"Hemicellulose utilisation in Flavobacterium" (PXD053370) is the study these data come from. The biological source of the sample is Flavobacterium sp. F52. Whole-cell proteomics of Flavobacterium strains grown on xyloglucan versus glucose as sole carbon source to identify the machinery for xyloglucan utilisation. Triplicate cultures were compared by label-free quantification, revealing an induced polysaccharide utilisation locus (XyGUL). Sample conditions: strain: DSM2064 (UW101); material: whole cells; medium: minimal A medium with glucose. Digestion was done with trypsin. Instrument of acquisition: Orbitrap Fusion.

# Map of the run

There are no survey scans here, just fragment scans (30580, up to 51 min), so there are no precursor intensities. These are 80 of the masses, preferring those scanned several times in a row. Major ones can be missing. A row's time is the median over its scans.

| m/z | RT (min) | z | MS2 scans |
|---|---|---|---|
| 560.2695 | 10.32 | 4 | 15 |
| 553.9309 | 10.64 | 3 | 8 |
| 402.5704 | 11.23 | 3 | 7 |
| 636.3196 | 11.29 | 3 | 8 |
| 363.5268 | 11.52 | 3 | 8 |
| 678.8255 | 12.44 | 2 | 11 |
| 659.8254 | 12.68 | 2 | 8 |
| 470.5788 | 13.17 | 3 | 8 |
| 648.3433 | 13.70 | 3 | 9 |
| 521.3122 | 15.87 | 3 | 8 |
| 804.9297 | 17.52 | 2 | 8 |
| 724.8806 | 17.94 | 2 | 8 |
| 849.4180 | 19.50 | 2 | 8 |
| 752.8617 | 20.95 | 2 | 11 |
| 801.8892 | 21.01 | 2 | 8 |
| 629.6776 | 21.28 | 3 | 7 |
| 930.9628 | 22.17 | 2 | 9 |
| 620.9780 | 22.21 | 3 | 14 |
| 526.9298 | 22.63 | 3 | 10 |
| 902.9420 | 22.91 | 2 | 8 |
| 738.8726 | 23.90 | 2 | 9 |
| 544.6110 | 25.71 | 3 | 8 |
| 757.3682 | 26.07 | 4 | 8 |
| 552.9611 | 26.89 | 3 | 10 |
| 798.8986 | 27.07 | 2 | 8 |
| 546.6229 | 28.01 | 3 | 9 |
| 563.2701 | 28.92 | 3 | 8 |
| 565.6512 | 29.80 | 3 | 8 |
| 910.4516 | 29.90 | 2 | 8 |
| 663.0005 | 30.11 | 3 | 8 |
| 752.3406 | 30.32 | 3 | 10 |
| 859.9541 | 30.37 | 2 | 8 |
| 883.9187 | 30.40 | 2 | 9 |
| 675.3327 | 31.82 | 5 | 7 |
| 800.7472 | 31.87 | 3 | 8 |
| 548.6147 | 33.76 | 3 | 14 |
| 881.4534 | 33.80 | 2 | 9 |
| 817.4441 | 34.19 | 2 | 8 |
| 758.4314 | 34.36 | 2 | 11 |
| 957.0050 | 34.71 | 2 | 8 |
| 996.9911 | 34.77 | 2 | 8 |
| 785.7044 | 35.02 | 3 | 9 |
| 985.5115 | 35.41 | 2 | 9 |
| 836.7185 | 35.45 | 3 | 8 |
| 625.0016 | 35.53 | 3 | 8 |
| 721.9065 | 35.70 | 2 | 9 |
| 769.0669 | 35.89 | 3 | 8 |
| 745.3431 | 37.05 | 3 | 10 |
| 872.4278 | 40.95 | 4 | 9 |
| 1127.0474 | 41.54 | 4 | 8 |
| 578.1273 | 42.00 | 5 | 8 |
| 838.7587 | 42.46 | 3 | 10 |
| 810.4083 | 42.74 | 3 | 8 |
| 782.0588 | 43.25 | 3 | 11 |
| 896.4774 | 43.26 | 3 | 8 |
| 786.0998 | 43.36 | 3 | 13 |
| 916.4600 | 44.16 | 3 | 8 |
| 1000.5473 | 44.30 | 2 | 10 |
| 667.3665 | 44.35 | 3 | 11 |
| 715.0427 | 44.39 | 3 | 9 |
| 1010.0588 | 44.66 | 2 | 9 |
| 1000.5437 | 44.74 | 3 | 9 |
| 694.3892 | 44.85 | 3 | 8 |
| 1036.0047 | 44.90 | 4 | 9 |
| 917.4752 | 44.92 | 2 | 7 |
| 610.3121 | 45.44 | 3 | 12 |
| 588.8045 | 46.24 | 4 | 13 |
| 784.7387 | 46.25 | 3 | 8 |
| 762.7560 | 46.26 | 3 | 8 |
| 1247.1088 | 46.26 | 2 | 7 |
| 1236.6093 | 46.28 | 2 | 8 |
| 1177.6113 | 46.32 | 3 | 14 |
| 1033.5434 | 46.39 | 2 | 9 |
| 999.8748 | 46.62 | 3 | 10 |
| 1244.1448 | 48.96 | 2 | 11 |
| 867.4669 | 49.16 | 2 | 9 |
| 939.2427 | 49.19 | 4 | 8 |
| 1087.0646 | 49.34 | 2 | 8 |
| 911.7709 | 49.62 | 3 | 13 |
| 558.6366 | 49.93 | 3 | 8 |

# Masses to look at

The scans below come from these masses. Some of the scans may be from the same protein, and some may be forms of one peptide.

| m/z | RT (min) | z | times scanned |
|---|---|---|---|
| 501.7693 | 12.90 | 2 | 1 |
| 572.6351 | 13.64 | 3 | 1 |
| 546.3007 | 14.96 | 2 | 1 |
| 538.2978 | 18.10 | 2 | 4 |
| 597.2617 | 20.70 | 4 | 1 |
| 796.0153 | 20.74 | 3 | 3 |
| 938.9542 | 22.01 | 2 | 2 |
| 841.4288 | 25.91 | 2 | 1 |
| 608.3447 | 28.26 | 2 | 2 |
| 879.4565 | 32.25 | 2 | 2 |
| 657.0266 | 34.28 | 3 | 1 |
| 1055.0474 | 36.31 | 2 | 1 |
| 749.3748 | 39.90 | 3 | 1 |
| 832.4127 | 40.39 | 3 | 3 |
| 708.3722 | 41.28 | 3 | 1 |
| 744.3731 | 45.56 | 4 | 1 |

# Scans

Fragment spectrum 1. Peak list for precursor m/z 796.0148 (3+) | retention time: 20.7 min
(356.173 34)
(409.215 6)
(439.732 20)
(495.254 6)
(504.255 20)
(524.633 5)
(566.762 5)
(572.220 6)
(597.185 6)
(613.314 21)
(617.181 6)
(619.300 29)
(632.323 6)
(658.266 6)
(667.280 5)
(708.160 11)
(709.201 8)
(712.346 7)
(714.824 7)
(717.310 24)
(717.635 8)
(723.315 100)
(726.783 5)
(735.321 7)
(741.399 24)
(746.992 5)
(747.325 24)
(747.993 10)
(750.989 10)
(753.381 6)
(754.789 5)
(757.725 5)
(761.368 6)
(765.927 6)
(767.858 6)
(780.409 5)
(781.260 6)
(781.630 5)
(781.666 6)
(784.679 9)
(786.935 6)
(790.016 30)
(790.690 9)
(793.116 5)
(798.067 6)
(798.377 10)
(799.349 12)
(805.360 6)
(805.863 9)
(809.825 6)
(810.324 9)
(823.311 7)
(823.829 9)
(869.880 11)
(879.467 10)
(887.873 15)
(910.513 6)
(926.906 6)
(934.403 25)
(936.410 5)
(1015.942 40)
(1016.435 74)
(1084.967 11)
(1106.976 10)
Peaks accounted for:
* 409.215 = y3
* 613.314 = y5
* 741.399 = y6
* 439.732 = y7^2
* 504.255 = y8^2
* 619.300 = y10^2
* 805.360 = y13^2
* 869.880 = y14^2
* 934.403 = y15^2
* 1015.942 = y16^2
* 723.315 = y17^3
* 746.992 = y18^3
* 356.173 = b3
* 754.789 = b12^2
* 823.311 = b13^2
* 495.254 = y8-18^2
* 790.016 = precursor-18^3
* 805.863 = y13^2 isotope
* 1016.435 = y16^2 isotope
ID: FAHYEEEQDTEEHKGFFSR (0.99)

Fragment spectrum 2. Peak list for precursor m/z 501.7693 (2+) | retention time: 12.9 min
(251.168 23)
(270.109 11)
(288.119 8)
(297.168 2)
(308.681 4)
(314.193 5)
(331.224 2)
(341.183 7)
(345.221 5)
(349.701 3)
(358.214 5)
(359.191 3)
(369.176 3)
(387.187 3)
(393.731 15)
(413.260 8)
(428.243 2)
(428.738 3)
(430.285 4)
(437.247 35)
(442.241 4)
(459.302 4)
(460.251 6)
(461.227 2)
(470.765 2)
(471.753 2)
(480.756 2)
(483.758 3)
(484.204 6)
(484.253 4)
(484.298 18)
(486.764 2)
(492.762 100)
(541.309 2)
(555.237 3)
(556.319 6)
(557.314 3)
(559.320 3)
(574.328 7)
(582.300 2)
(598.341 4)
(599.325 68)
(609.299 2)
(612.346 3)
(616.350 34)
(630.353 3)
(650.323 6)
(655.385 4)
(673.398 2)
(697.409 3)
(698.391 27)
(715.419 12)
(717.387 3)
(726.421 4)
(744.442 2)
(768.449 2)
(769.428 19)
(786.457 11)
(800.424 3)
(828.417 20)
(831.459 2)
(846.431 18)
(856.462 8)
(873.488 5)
Peaks accounted for:
* 331.224 = y2
* 430.285 = y3
* 251.168 = y4^2
* 616.350 = y5
* 308.681 = y5^2
* 715.419 = y6
* 358.214 = y6^2
* 786.457 = y7
* 393.731 = y7^2
* 873.488 = y8
* 437.247 = y8^2
* 288.119 = b3
* 387.187 = b4
* 828.417 = b8
* 314.193 = y2-17
* 413.260 = y3-17
* 484.298 = y4-17
* 598.341 = y5-18
* 599.325 = y5-17
* 697.409 = y6-18
* 698.391 = y6-17
* 349.701 = y6-17^2
* 768.449 = y7-18
* 769.428 = y7-17
* 856.462 = y8-17
* 428.243 = y8-18^2
* 428.738 = y8-17^2
* 270.109 = b3-18
* 369.176 = b4-18
* 484.204 = b5-18
* 555.237 = b6-18
* 359.191 = a4
* 800.424 = a8
* 492.762 = precursor-18^2
* 442.241 = DAVR internal
ID: ESAVDAVRR (0.99)
From: a variant or close relative of Adenosylhomocysteinase (ahcY, A0A444VU27, Flavobacterium anhuiense)

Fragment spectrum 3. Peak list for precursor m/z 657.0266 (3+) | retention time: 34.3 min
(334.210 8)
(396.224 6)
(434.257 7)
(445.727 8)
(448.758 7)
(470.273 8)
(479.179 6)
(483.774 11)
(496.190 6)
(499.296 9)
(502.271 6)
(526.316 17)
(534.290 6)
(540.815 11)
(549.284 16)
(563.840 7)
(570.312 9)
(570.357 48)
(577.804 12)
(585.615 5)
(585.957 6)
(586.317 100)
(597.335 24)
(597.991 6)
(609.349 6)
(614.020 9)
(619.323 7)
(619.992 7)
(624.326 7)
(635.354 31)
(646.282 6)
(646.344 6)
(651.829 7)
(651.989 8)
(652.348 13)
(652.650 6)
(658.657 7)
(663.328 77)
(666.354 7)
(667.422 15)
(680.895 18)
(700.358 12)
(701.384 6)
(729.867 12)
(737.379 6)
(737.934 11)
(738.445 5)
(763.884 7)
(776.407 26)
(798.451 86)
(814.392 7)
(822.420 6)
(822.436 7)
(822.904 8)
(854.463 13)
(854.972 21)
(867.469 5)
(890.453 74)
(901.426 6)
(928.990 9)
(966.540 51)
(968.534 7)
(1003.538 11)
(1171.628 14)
Peaks accounted for:
* 434.257 = y4
* 549.284 = y5
* 663.328 = y6
* 776.407 = y7
* 890.453 = y8
* 445.727 = y8^2
* 1003.538 = y9
* 502.271 = y9^2
* 1171.628 = y11
* 586.317 = y11^2
* 651.829 = y12^2
* 700.358 = y13^2
* 570.357 = b6
* 334.210 = b7^2
* 798.451 = b8
* 966.540 = b10
* 483.774 = b10^2
* 597.335 = b12^2
* 577.804 = y11-17^2
* 396.224 = PAIN internal
ID: VKAGTLPMPAININDSVTK (0.99)
From: Adenosylhomocysteinase (ahcY, A0A444VU27, Flavobacterium anhuiense)

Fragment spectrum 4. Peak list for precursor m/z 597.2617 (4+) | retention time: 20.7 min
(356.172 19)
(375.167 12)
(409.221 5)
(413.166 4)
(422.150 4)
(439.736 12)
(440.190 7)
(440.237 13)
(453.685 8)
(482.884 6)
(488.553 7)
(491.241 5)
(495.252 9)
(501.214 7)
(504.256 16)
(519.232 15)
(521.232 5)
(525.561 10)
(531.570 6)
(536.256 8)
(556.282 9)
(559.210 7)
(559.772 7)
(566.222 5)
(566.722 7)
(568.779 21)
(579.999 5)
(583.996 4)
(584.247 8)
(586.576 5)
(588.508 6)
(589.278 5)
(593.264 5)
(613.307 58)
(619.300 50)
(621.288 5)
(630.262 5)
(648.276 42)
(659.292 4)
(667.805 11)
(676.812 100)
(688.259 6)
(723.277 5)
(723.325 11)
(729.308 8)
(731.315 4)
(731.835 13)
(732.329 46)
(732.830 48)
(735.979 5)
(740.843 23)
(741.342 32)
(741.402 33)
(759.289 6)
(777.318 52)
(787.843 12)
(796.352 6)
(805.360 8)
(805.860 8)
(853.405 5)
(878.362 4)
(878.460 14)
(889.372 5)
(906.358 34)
Same neutral mass as scan 1, at another charge and at about the same time. Shared peaks include scan 1's y3, y5, y6, y7^2, y8^2, y10^2, y13^2 and y17^3.
Peaks accounted for:
* 409.221 = y3
* 556.282 = y4
* 613.307 = y5
* 741.402 = y6
* 878.460 = y7
* 439.736 = y7^2
* 504.256 = y8^2
* 568.779 = y9^2
* 619.300 = y10^2
* 676.812 = y11^2
* 740.843 = y12^2
* 805.360 = y13^2
* 723.325 = y17^3
* 356.172 = b3
* 519.232 = b4
* 648.276 = b5
* 777.318 = b6
* 906.358 = b7
* 453.685 = b7^2
* 495.252 = y8-18^2
* 559.772 = y9-18^2
* 667.805 = y11-18^2
* 731.835 = y12-18^2
* 732.329 = y12-17^2
* 796.352 = y13-18^2
* 630.262 = b5-18
* 566.222 = b9-18^2
* 566.722 = b9-17^2
* 878.362 = b14-18^2
* 491.241 = a4
* 559.210 = HYEE internal
* 440.237 = y7^2 isotope
* 732.830 = y12-17^2 isotope
* 741.342 = y12^2 isotope
* 805.860 = y13^2 isotope
ID: FAHYEEEQDTEEHKGFFSR (0.99)

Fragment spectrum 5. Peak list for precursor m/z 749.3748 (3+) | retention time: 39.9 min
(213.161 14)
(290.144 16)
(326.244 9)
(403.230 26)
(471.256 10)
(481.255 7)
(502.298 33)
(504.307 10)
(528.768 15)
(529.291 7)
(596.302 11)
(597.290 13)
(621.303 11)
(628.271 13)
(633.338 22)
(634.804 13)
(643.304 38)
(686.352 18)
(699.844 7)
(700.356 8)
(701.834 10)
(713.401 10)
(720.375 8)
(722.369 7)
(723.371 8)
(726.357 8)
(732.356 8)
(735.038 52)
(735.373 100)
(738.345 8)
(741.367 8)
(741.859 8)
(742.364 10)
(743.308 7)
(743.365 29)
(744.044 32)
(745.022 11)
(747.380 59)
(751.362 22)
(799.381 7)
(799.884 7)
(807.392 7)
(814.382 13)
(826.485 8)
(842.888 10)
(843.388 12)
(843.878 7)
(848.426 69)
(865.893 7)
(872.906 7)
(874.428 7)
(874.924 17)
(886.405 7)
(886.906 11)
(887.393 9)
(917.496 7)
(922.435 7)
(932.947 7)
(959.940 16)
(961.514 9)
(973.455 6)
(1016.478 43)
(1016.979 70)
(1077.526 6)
Peaks accounted for:
* 290.144 = y2
* 403.230 = y3
* 502.298 = y4
* 633.338 = y5
* 747.380 = y6
* 848.426 = y7
* 961.514 = y8
* 481.255 = y8^2
* 713.401 = b6
* 826.485 = b7
* 471.256 = b8^2
* 528.768 = b9^2
* 643.304 = b12^2
* 699.844 = b13^2
* 807.392 = b15^2
* 872.906 = b16^2
* 922.435 = b17^2
* 634.804 = b12-17^2
* 741.367 = b14-18^2
* 741.859 = b14-17^2
* 743.365 = precursor-18^3
* 742.364 = b14-17^2 isotope
ID: KPLNM(+15.99)ILDDGGDLTNMVIDR (0.99)
From: Adenosylhomocysteinase (ahcY, A0A444VU27, Flavobacterium anhuiense)

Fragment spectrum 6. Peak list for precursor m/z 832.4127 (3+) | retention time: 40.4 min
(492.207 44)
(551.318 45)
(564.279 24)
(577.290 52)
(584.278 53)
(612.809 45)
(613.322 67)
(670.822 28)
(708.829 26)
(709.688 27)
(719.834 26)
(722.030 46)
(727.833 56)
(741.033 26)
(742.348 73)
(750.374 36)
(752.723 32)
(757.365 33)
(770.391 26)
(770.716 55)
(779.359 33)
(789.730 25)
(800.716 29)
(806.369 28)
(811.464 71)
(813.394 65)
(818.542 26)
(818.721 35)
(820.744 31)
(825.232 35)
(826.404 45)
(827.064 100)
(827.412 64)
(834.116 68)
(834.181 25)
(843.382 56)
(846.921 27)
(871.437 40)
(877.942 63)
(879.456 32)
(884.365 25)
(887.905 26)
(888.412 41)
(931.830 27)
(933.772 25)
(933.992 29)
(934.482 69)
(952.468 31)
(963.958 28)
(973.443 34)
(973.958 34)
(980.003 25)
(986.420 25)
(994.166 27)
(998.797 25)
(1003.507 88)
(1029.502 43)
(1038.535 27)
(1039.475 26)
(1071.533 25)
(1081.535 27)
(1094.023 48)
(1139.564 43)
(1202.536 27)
Peaks accounted for:
* 551.318 = y4
* 811.464 = y6
* 813.394 = y13^2
* 933.992 = y15^2
* 1081.535 = y18^2
* 770.391 = y19^3
* 492.207 = b5
* 742.348 = b7
* 577.290 = b10^2
* 612.809 = b11^2
* 727.833 = b13^2
* 1029.502 = b18^2
* 1139.564 = y9-17
* 963.958 = b17-18^2
* 826.404 = precursor-18^3
ID: ADFSAHIKPWADDTEFILQYK (0.99)
From: Outer membrane receptor proteins, mostly Fe transport (BB050_01758, A0AAC9D1C6, Flavobacterium anhuiense)

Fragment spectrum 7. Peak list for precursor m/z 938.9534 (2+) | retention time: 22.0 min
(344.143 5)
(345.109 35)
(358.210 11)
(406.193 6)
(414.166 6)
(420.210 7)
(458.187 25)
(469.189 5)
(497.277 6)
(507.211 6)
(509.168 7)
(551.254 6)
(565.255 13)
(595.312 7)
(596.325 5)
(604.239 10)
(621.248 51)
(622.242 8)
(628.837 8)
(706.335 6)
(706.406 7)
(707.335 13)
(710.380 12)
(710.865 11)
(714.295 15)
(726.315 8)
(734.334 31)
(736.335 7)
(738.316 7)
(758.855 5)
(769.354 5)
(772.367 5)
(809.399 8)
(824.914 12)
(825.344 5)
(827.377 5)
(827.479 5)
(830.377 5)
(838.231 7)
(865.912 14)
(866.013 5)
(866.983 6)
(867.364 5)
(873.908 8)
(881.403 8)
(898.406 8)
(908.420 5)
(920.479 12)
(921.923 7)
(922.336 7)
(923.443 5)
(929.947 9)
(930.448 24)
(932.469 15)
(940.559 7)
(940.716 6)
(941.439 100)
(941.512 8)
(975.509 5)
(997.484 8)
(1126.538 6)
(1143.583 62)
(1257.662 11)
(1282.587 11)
Peaks accounted for:
* 595.312 = y5
* 1143.583 = y10
* 628.837 = y11^2
* 710.380 = y12^2
* 345.109 = b3
* 458.187 = b4
* 621.248 = b5
* 734.334 = b6
* 1282.587 = b11
* 865.912 = b15^2
* 1126.538 = y10-17
* 929.947 = precursor-18^2
* 930.448 = precursor-17^2
* 507.211 = DDIY internal
ID: NDDIYIPAHKDGYEVK (0.90)

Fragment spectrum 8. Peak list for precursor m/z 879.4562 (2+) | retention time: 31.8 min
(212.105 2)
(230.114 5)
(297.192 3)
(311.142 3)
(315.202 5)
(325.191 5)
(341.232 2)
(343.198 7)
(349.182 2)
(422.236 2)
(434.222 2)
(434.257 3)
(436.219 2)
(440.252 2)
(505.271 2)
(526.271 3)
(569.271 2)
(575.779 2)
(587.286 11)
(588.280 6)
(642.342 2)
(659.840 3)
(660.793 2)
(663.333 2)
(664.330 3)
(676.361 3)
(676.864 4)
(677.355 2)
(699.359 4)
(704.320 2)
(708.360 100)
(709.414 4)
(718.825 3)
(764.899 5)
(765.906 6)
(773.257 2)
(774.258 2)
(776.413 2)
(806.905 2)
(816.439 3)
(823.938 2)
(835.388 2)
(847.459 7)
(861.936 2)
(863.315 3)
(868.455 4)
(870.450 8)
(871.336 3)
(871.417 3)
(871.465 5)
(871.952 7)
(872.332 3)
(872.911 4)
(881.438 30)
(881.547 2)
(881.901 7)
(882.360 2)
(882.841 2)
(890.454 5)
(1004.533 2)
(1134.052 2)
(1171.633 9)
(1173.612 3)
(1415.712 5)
Against scan 3, the neutral mass is about 211.16 Da lighter. The peaks in common include that scan's y4, y6, y7, y8 and y11. Shifted by that mass: that scan's b8 to 587.286 (b6 here).
Peaks accounted for:
* 434.257 = y4
* 663.333 = y6
* 776.413 = y7
* 890.454 = y8
* 1171.633 = y11
* 659.840 = y12^2
* 1415.712 = y13
* 708.360 = y13^2
* 764.899 = y14^2
* 230.114 = b3
* 343.198 = b4
* 440.252 = b5
* 587.286 = b6
* 868.455 = b9
* 676.361 = y13-64^2
* 699.359 = y13-18^2
* 806.905 = y15-17^2
* 212.105 = b3-18
* 325.191 = b4-18
* 422.236 = b5-18
* 569.271 = b6-18
* 315.202 = a4
* 847.459 = precursor-64^2
* 870.450 = precursor-18^2
* 526.271 = PM(+15.99)PAI internal
* 676.864 = y13-64^2 isotope
ID: AGTLPM(+15.99)PAININDSVTK (0.99)
From: Adenosylhomocysteinase (ahcY, A0A444VU27, Flavobacterium anhuiense)

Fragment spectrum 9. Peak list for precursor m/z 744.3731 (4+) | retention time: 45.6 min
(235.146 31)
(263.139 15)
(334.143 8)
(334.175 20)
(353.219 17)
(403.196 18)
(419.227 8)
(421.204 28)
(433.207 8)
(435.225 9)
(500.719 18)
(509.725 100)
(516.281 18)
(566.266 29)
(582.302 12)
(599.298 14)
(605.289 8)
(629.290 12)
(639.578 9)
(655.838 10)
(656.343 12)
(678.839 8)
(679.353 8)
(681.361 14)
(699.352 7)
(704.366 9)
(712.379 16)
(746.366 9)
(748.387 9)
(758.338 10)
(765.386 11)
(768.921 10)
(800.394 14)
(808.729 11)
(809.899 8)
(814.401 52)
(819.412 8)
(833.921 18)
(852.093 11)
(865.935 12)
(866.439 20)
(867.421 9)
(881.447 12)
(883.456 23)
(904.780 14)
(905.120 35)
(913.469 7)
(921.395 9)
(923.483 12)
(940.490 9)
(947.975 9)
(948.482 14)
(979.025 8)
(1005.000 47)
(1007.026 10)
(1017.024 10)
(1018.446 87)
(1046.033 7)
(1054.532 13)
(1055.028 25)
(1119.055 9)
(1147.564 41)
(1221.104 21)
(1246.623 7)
Peaks accounted for:
* 629.290 = y5
* 758.338 = y6
* 921.395 = y7
* 1018.446 = y8
* 509.725 = y8^2
* 566.266 = y9^2
* 679.353 = y11^2
* 833.921 = y14^2
* 883.456 = y15^2
* 947.975 = y16^2
* 1005.000 = y17^2
* 1054.532 = y18^2
* 1119.055 = y19^2
* 746.366 = y19^3
* 1147.564 = y20^2
* 765.386 = y20^3
* 1221.104 = y21^2
* 814.401 = y21^3
* 852.093 = y22^3
* 904.780 = y24^3
* 678.839 = y24^4
* 263.139 = b2
* 334.175 = b3
* 421.204 = b4
* 681.361 = b6
* 867.421 = b8
* 865.935 = b16^2
* 979.025 = b18^2
* 500.719 = y8-18^2
* 1046.033 = y18-17^2
* 403.196 = b4-18
* 516.281 = b5-18
* 948.482 = b9-18
* 800.394 = b15-18^2
* 913.469 = b17-18^2
* 235.146 = a2
* 419.227 = ASLF internal
* 433.207 = FGEV internal
* 866.439 = b16^2 isotope
* 905.120 = y24^3 isotope
* 1055.028 = y18^2 isotope
ID: YVASLFGEVNEVATHLLLPYEDETHK (0.99)

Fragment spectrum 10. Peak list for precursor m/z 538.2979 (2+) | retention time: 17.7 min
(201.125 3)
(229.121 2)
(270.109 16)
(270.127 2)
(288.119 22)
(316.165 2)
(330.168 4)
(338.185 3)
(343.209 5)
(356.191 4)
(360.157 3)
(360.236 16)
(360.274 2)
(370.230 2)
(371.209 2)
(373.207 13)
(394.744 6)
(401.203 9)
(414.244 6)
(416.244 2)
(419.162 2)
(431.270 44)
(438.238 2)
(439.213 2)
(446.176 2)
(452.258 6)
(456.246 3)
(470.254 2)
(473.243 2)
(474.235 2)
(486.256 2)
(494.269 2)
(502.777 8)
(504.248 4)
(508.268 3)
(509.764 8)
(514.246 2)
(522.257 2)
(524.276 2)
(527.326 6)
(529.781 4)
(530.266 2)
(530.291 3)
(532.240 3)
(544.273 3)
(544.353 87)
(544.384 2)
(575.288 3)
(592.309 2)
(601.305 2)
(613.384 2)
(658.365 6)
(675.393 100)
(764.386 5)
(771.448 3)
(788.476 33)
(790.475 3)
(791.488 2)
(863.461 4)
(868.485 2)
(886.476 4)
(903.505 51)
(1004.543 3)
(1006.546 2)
Peaks accounted for:
* 360.236 = y3
* 431.270 = y4
* 544.353 = y5
* 675.393 = y6
* 788.476 = y7
* 394.744 = y7^2
* 903.505 = y8
* 452.258 = y8^2
* 1004.543 = y9
* 502.777 = y9^2
* 288.119 = b3
* 401.203 = b4
* 532.240 = b5
* 343.209 = y3-17
* 414.244 = y4-17
* 527.326 = y5-17
* 658.365 = y6-17
* 771.448 = y7-17
* 886.476 = y8-17
* 494.269 = y9-17^2
* 270.109 = b3-18
* 373.207 = a4
* 504.248 = a5
* 529.781 = precursor-17^2
* 316.165 = MLA internal
* 360.157 = DLM internal
* 473.243 = DLML internal
ID: ATDLMLAGKR (0.99)
From: Adenosylhomocysteinase (ahcY, A0A444VU27, Flavobacterium anhuiense)

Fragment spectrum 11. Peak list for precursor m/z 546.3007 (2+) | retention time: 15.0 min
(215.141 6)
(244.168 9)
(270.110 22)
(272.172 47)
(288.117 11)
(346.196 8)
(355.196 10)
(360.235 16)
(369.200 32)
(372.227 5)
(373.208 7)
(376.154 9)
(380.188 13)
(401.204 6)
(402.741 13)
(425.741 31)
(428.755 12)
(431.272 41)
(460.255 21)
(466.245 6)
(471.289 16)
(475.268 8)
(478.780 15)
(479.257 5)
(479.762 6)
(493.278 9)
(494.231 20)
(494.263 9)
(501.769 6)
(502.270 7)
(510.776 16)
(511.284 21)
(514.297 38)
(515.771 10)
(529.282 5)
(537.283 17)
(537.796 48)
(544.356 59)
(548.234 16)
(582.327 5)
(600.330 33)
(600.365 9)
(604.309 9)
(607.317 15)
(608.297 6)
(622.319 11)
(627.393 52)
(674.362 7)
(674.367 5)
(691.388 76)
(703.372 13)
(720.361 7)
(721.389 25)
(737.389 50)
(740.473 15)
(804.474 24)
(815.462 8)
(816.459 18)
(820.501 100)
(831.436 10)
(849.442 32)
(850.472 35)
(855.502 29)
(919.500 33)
Against scan 10, this peptide measures about 16.01 Da heavier. The peaks in common include scan 10's b3, b4, y3, y4 and y5. Moved by the same mass, divided by the ion's charge: that scan's b5 to 548.234, y6 to 691.388, y7 to 804.474, y7^2 to 402.741, y8 to 919.500.
Peaks accounted for:
* 360.235 = y3
* 431.272 = y4
* 544.356 = y5
* 691.388 = y6
* 346.196 = y6^2
* 804.474 = y7
* 402.741 = y7^2
* 919.500 = y8
* 460.255 = y8^2
* 510.776 = y9^2
* 288.117 = b3
* 401.204 = b4
* 548.234 = b5
* 627.393 = y6-64
* 674.367 = y6-17
* 740.473 = y7-64
* 855.502 = y8-64
* 478.780 = y9-64^2
* 501.769 = y9-18^2
* 502.270 = y9-17^2
* 270.110 = b3-18
* 373.208 = a4
* 514.297 = precursor-64^2
* 537.283 = precursor-18^2
* 376.154 = DLM(+15.99) internal
ID: ATDLM(+15.99)LAGKR (0.90)
From: Adenosylhomocysteinase (ahcY, A0A444VU27, Flavobacterium anhuiense)
Likely interfering peptide: EIIHEVQPK/2 at m/z 546.80, with y4 471.289, b4 493.278, y5 600.330, b5 622.319, b6 721.389, y6 737.389, b7 849.442, y7 850.472

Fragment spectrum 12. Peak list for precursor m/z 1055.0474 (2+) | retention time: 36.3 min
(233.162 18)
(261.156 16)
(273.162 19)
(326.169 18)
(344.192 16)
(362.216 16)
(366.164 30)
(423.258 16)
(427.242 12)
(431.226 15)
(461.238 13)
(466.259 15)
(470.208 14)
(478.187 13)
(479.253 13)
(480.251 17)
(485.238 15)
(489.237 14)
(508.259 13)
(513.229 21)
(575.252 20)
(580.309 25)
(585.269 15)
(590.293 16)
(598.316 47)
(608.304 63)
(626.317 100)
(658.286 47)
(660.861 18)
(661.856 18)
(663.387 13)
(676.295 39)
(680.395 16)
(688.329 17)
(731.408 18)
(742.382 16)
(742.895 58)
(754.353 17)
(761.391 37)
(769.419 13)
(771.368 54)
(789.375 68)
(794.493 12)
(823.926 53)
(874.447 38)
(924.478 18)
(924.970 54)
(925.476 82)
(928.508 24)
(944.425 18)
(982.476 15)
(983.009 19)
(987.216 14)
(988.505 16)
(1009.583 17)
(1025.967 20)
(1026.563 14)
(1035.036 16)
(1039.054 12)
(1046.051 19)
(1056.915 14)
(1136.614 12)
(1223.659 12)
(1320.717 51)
Peaks accounted for:
* 423.258 = y3
* 680.395 = y5
* 1136.614 = y10
* 1223.659 = y11
* 1320.717 = y12
* 660.861 = y12^2
* 742.382 = y13^2
* 823.926 = y14^2
* 874.447 = y15^2
* 924.970 = y16^2
* 261.156 = b2
* 626.317 = b5
* 789.375 = b6
* 344.192 = b3-18
* 608.304 = b5-18
* 771.368 = b6-18
* 233.162 = a2
* 1046.051 = precursor-18^2
* 366.164 = TTY internal
* 925.476 = y16^2 isotope
ID: FITTYYPSQSGALKEYLK (0.99)

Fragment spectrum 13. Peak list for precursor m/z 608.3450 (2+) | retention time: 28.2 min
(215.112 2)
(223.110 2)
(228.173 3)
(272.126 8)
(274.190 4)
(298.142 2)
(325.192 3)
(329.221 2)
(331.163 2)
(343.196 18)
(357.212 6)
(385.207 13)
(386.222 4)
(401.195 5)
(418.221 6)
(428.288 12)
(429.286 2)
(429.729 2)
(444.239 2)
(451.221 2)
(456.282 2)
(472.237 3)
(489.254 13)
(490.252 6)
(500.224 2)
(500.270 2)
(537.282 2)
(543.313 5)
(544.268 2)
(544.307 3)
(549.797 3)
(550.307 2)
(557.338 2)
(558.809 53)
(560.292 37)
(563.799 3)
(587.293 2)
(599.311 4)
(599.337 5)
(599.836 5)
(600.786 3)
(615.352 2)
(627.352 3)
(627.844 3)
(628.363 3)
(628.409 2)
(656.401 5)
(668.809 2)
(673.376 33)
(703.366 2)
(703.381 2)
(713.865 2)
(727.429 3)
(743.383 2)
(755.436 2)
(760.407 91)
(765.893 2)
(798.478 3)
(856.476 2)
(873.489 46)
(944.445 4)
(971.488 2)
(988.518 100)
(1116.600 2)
Peaks accounted for:
* 418.221 = y3
* 489.254 = y4
* 560.292 = y5
* 673.376 = y6
* 760.407 = y7
* 873.489 = y8
* 988.518 = y9
* 1116.600 = y10
* 558.809 = y10^2
* 228.173 = b2
* 343.196 = b3
* 456.282 = b4
* 543.313 = b5
* 656.401 = b6
* 727.429 = b7
* 798.478 = b8
* 215.112 = y2-17
* 401.195 = y3-17
* 472.237 = y4-17
* 743.383 = y7-17
* 856.476 = y8-17
* 971.488 = y9-17
* 549.797 = y10-18^2
* 325.192 = b3-18
* 428.288 = a4
* 599.337 = precursor-18^2
* 599.836 = precursor-17^2
* 357.212 = KDI internal
ID: VKDISLAAWGR (0.99)
From: Adenosylhomocysteinase (ahcY, A0A444VU27, Flavobacterium anhuiense)

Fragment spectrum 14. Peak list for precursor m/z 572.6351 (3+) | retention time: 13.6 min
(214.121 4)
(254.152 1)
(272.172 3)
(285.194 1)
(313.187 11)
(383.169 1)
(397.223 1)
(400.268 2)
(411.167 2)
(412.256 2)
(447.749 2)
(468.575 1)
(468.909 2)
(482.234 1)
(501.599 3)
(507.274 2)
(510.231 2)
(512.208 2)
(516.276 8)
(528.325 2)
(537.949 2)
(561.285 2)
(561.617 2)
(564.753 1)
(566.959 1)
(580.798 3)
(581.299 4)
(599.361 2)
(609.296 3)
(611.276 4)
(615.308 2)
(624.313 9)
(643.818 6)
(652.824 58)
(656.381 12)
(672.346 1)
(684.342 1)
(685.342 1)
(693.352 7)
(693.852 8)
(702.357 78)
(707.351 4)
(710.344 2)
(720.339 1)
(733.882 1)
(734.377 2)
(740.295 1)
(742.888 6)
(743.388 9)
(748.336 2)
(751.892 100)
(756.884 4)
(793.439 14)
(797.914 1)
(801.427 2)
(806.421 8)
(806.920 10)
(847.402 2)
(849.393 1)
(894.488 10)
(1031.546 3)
Peaks accounted for: no ion series assigned
ID: unknown

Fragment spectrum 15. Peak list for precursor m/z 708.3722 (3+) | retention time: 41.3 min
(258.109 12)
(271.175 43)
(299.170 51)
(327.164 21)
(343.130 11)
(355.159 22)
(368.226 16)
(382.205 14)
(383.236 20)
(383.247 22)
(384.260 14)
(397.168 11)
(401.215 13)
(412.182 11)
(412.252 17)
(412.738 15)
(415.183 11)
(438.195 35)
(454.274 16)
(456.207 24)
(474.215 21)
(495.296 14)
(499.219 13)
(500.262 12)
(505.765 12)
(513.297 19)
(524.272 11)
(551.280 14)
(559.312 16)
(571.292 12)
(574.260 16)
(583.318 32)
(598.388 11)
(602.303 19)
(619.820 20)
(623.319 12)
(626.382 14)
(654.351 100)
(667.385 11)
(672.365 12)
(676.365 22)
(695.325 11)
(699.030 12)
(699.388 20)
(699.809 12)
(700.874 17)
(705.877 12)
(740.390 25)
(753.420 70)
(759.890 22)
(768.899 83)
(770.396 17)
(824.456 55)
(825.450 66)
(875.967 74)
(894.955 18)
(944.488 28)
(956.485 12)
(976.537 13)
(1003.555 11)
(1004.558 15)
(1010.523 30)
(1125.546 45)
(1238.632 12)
Peaks accounted for:
* 383.236 = y3
* 454.274 = y4
* 583.318 = y5
* 654.351 = y6
* 753.420 = y7
* 824.456 = y8
* 412.738 = y8^2
* 1010.523 = y10
* 505.765 = y10^2
* 1125.546 = y11
* 1238.632 = y12
* 619.820 = y12^2
* 676.365 = y13^2
* 740.390 = y15^2
* 768.899 = y16^2
* 825.450 = y17^2
* 875.967 = y18^2
* 474.215 = b5
* 759.890 = y16-18^2
* 355.159 = b4-18
* 456.207 = b5-18
* 258.109 = GEA internal
* 299.170 = LGGA internal
* 415.183 = LDGE internal
ID: GDSITLGGAILDGEAVAEAHVK (0.99)

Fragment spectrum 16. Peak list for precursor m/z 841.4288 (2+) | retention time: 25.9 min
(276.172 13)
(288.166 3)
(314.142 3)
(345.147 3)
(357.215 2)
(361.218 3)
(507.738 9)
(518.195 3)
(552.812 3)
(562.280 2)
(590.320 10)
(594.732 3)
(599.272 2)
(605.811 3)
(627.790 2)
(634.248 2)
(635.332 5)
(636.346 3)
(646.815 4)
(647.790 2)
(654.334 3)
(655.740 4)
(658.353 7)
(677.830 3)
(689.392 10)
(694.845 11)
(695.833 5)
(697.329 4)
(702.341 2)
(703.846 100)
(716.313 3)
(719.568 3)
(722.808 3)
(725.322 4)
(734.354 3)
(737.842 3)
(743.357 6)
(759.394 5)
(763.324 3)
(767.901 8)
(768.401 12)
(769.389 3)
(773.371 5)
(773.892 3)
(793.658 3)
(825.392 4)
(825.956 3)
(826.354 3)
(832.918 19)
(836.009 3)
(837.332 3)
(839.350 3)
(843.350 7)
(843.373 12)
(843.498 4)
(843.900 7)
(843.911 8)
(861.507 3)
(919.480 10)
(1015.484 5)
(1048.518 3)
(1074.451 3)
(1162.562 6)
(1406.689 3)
Peaks accounted for:
* 361.218 = y3
* 590.320 = y5
* 689.392 = y6
* 919.480 = y8
* 1048.518 = y9
* 1162.562 = y10
* 1406.689 = y12
* 703.846 = y12^2
* 767.901 = y13^2
* 276.172 = b2
* 646.815 = y11-17^2
* 694.845 = y12-18^2
* 759.394 = y13-17^2
* 695.833 = b12-18^2
* 832.918 = precursor-17^2
* 768.401 = y13^2 isotope
ID: FKPFNETEVTQSVR (0.99)

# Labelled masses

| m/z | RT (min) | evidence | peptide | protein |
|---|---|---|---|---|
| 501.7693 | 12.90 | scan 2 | ESAVDAVRR | a variant or close relative of ahcY |
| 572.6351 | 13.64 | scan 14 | no label | - |
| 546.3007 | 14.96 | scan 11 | ATDLM(+15.99)LAGKR | ahcY |
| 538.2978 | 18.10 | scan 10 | ATDLMLAGKR | ahcY |
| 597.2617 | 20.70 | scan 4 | FAHYEEEQDTEEHKGFFSR | - |
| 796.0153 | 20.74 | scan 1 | FAHYEEEQDTEEHKGFFSR | - |
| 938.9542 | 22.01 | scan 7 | NDDIYIPAHKDGYEVK | - |
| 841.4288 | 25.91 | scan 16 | FKPFNETEVTQSVR | - |
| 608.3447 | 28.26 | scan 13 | VKDISLAAWGR | ahcY |
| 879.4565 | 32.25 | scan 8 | AGTLPM(+15.99)PAININDSVTK | ahcY |
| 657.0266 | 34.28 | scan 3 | VKAGTLPMPAININDSVTK | ahcY |
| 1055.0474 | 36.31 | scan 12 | FITTYYPSQSGALKEYLK | - |
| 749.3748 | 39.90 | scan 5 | KPLNM(+15.99)ILDDGGDLTNMVIDR | ahcY |
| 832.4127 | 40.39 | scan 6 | ADFSAHIKPWADDTEFILQYK | Outer membrane receptor proteins, mostly Fe transport (A0AAC9D1C6) |
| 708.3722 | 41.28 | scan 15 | GDSITLGGAILDGEAVAEAHVK | - |
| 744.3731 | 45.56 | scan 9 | YVASLFGEVNEVATHLLLPYEDETHK | - |

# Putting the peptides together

- Scans 2, 3, 5, 8, 10, 11 and 13: 6 peptides of Adenosylhomocysteinase (ahcY, A0A444VU27, Flavobacterium anhuiense) or of its close relatives.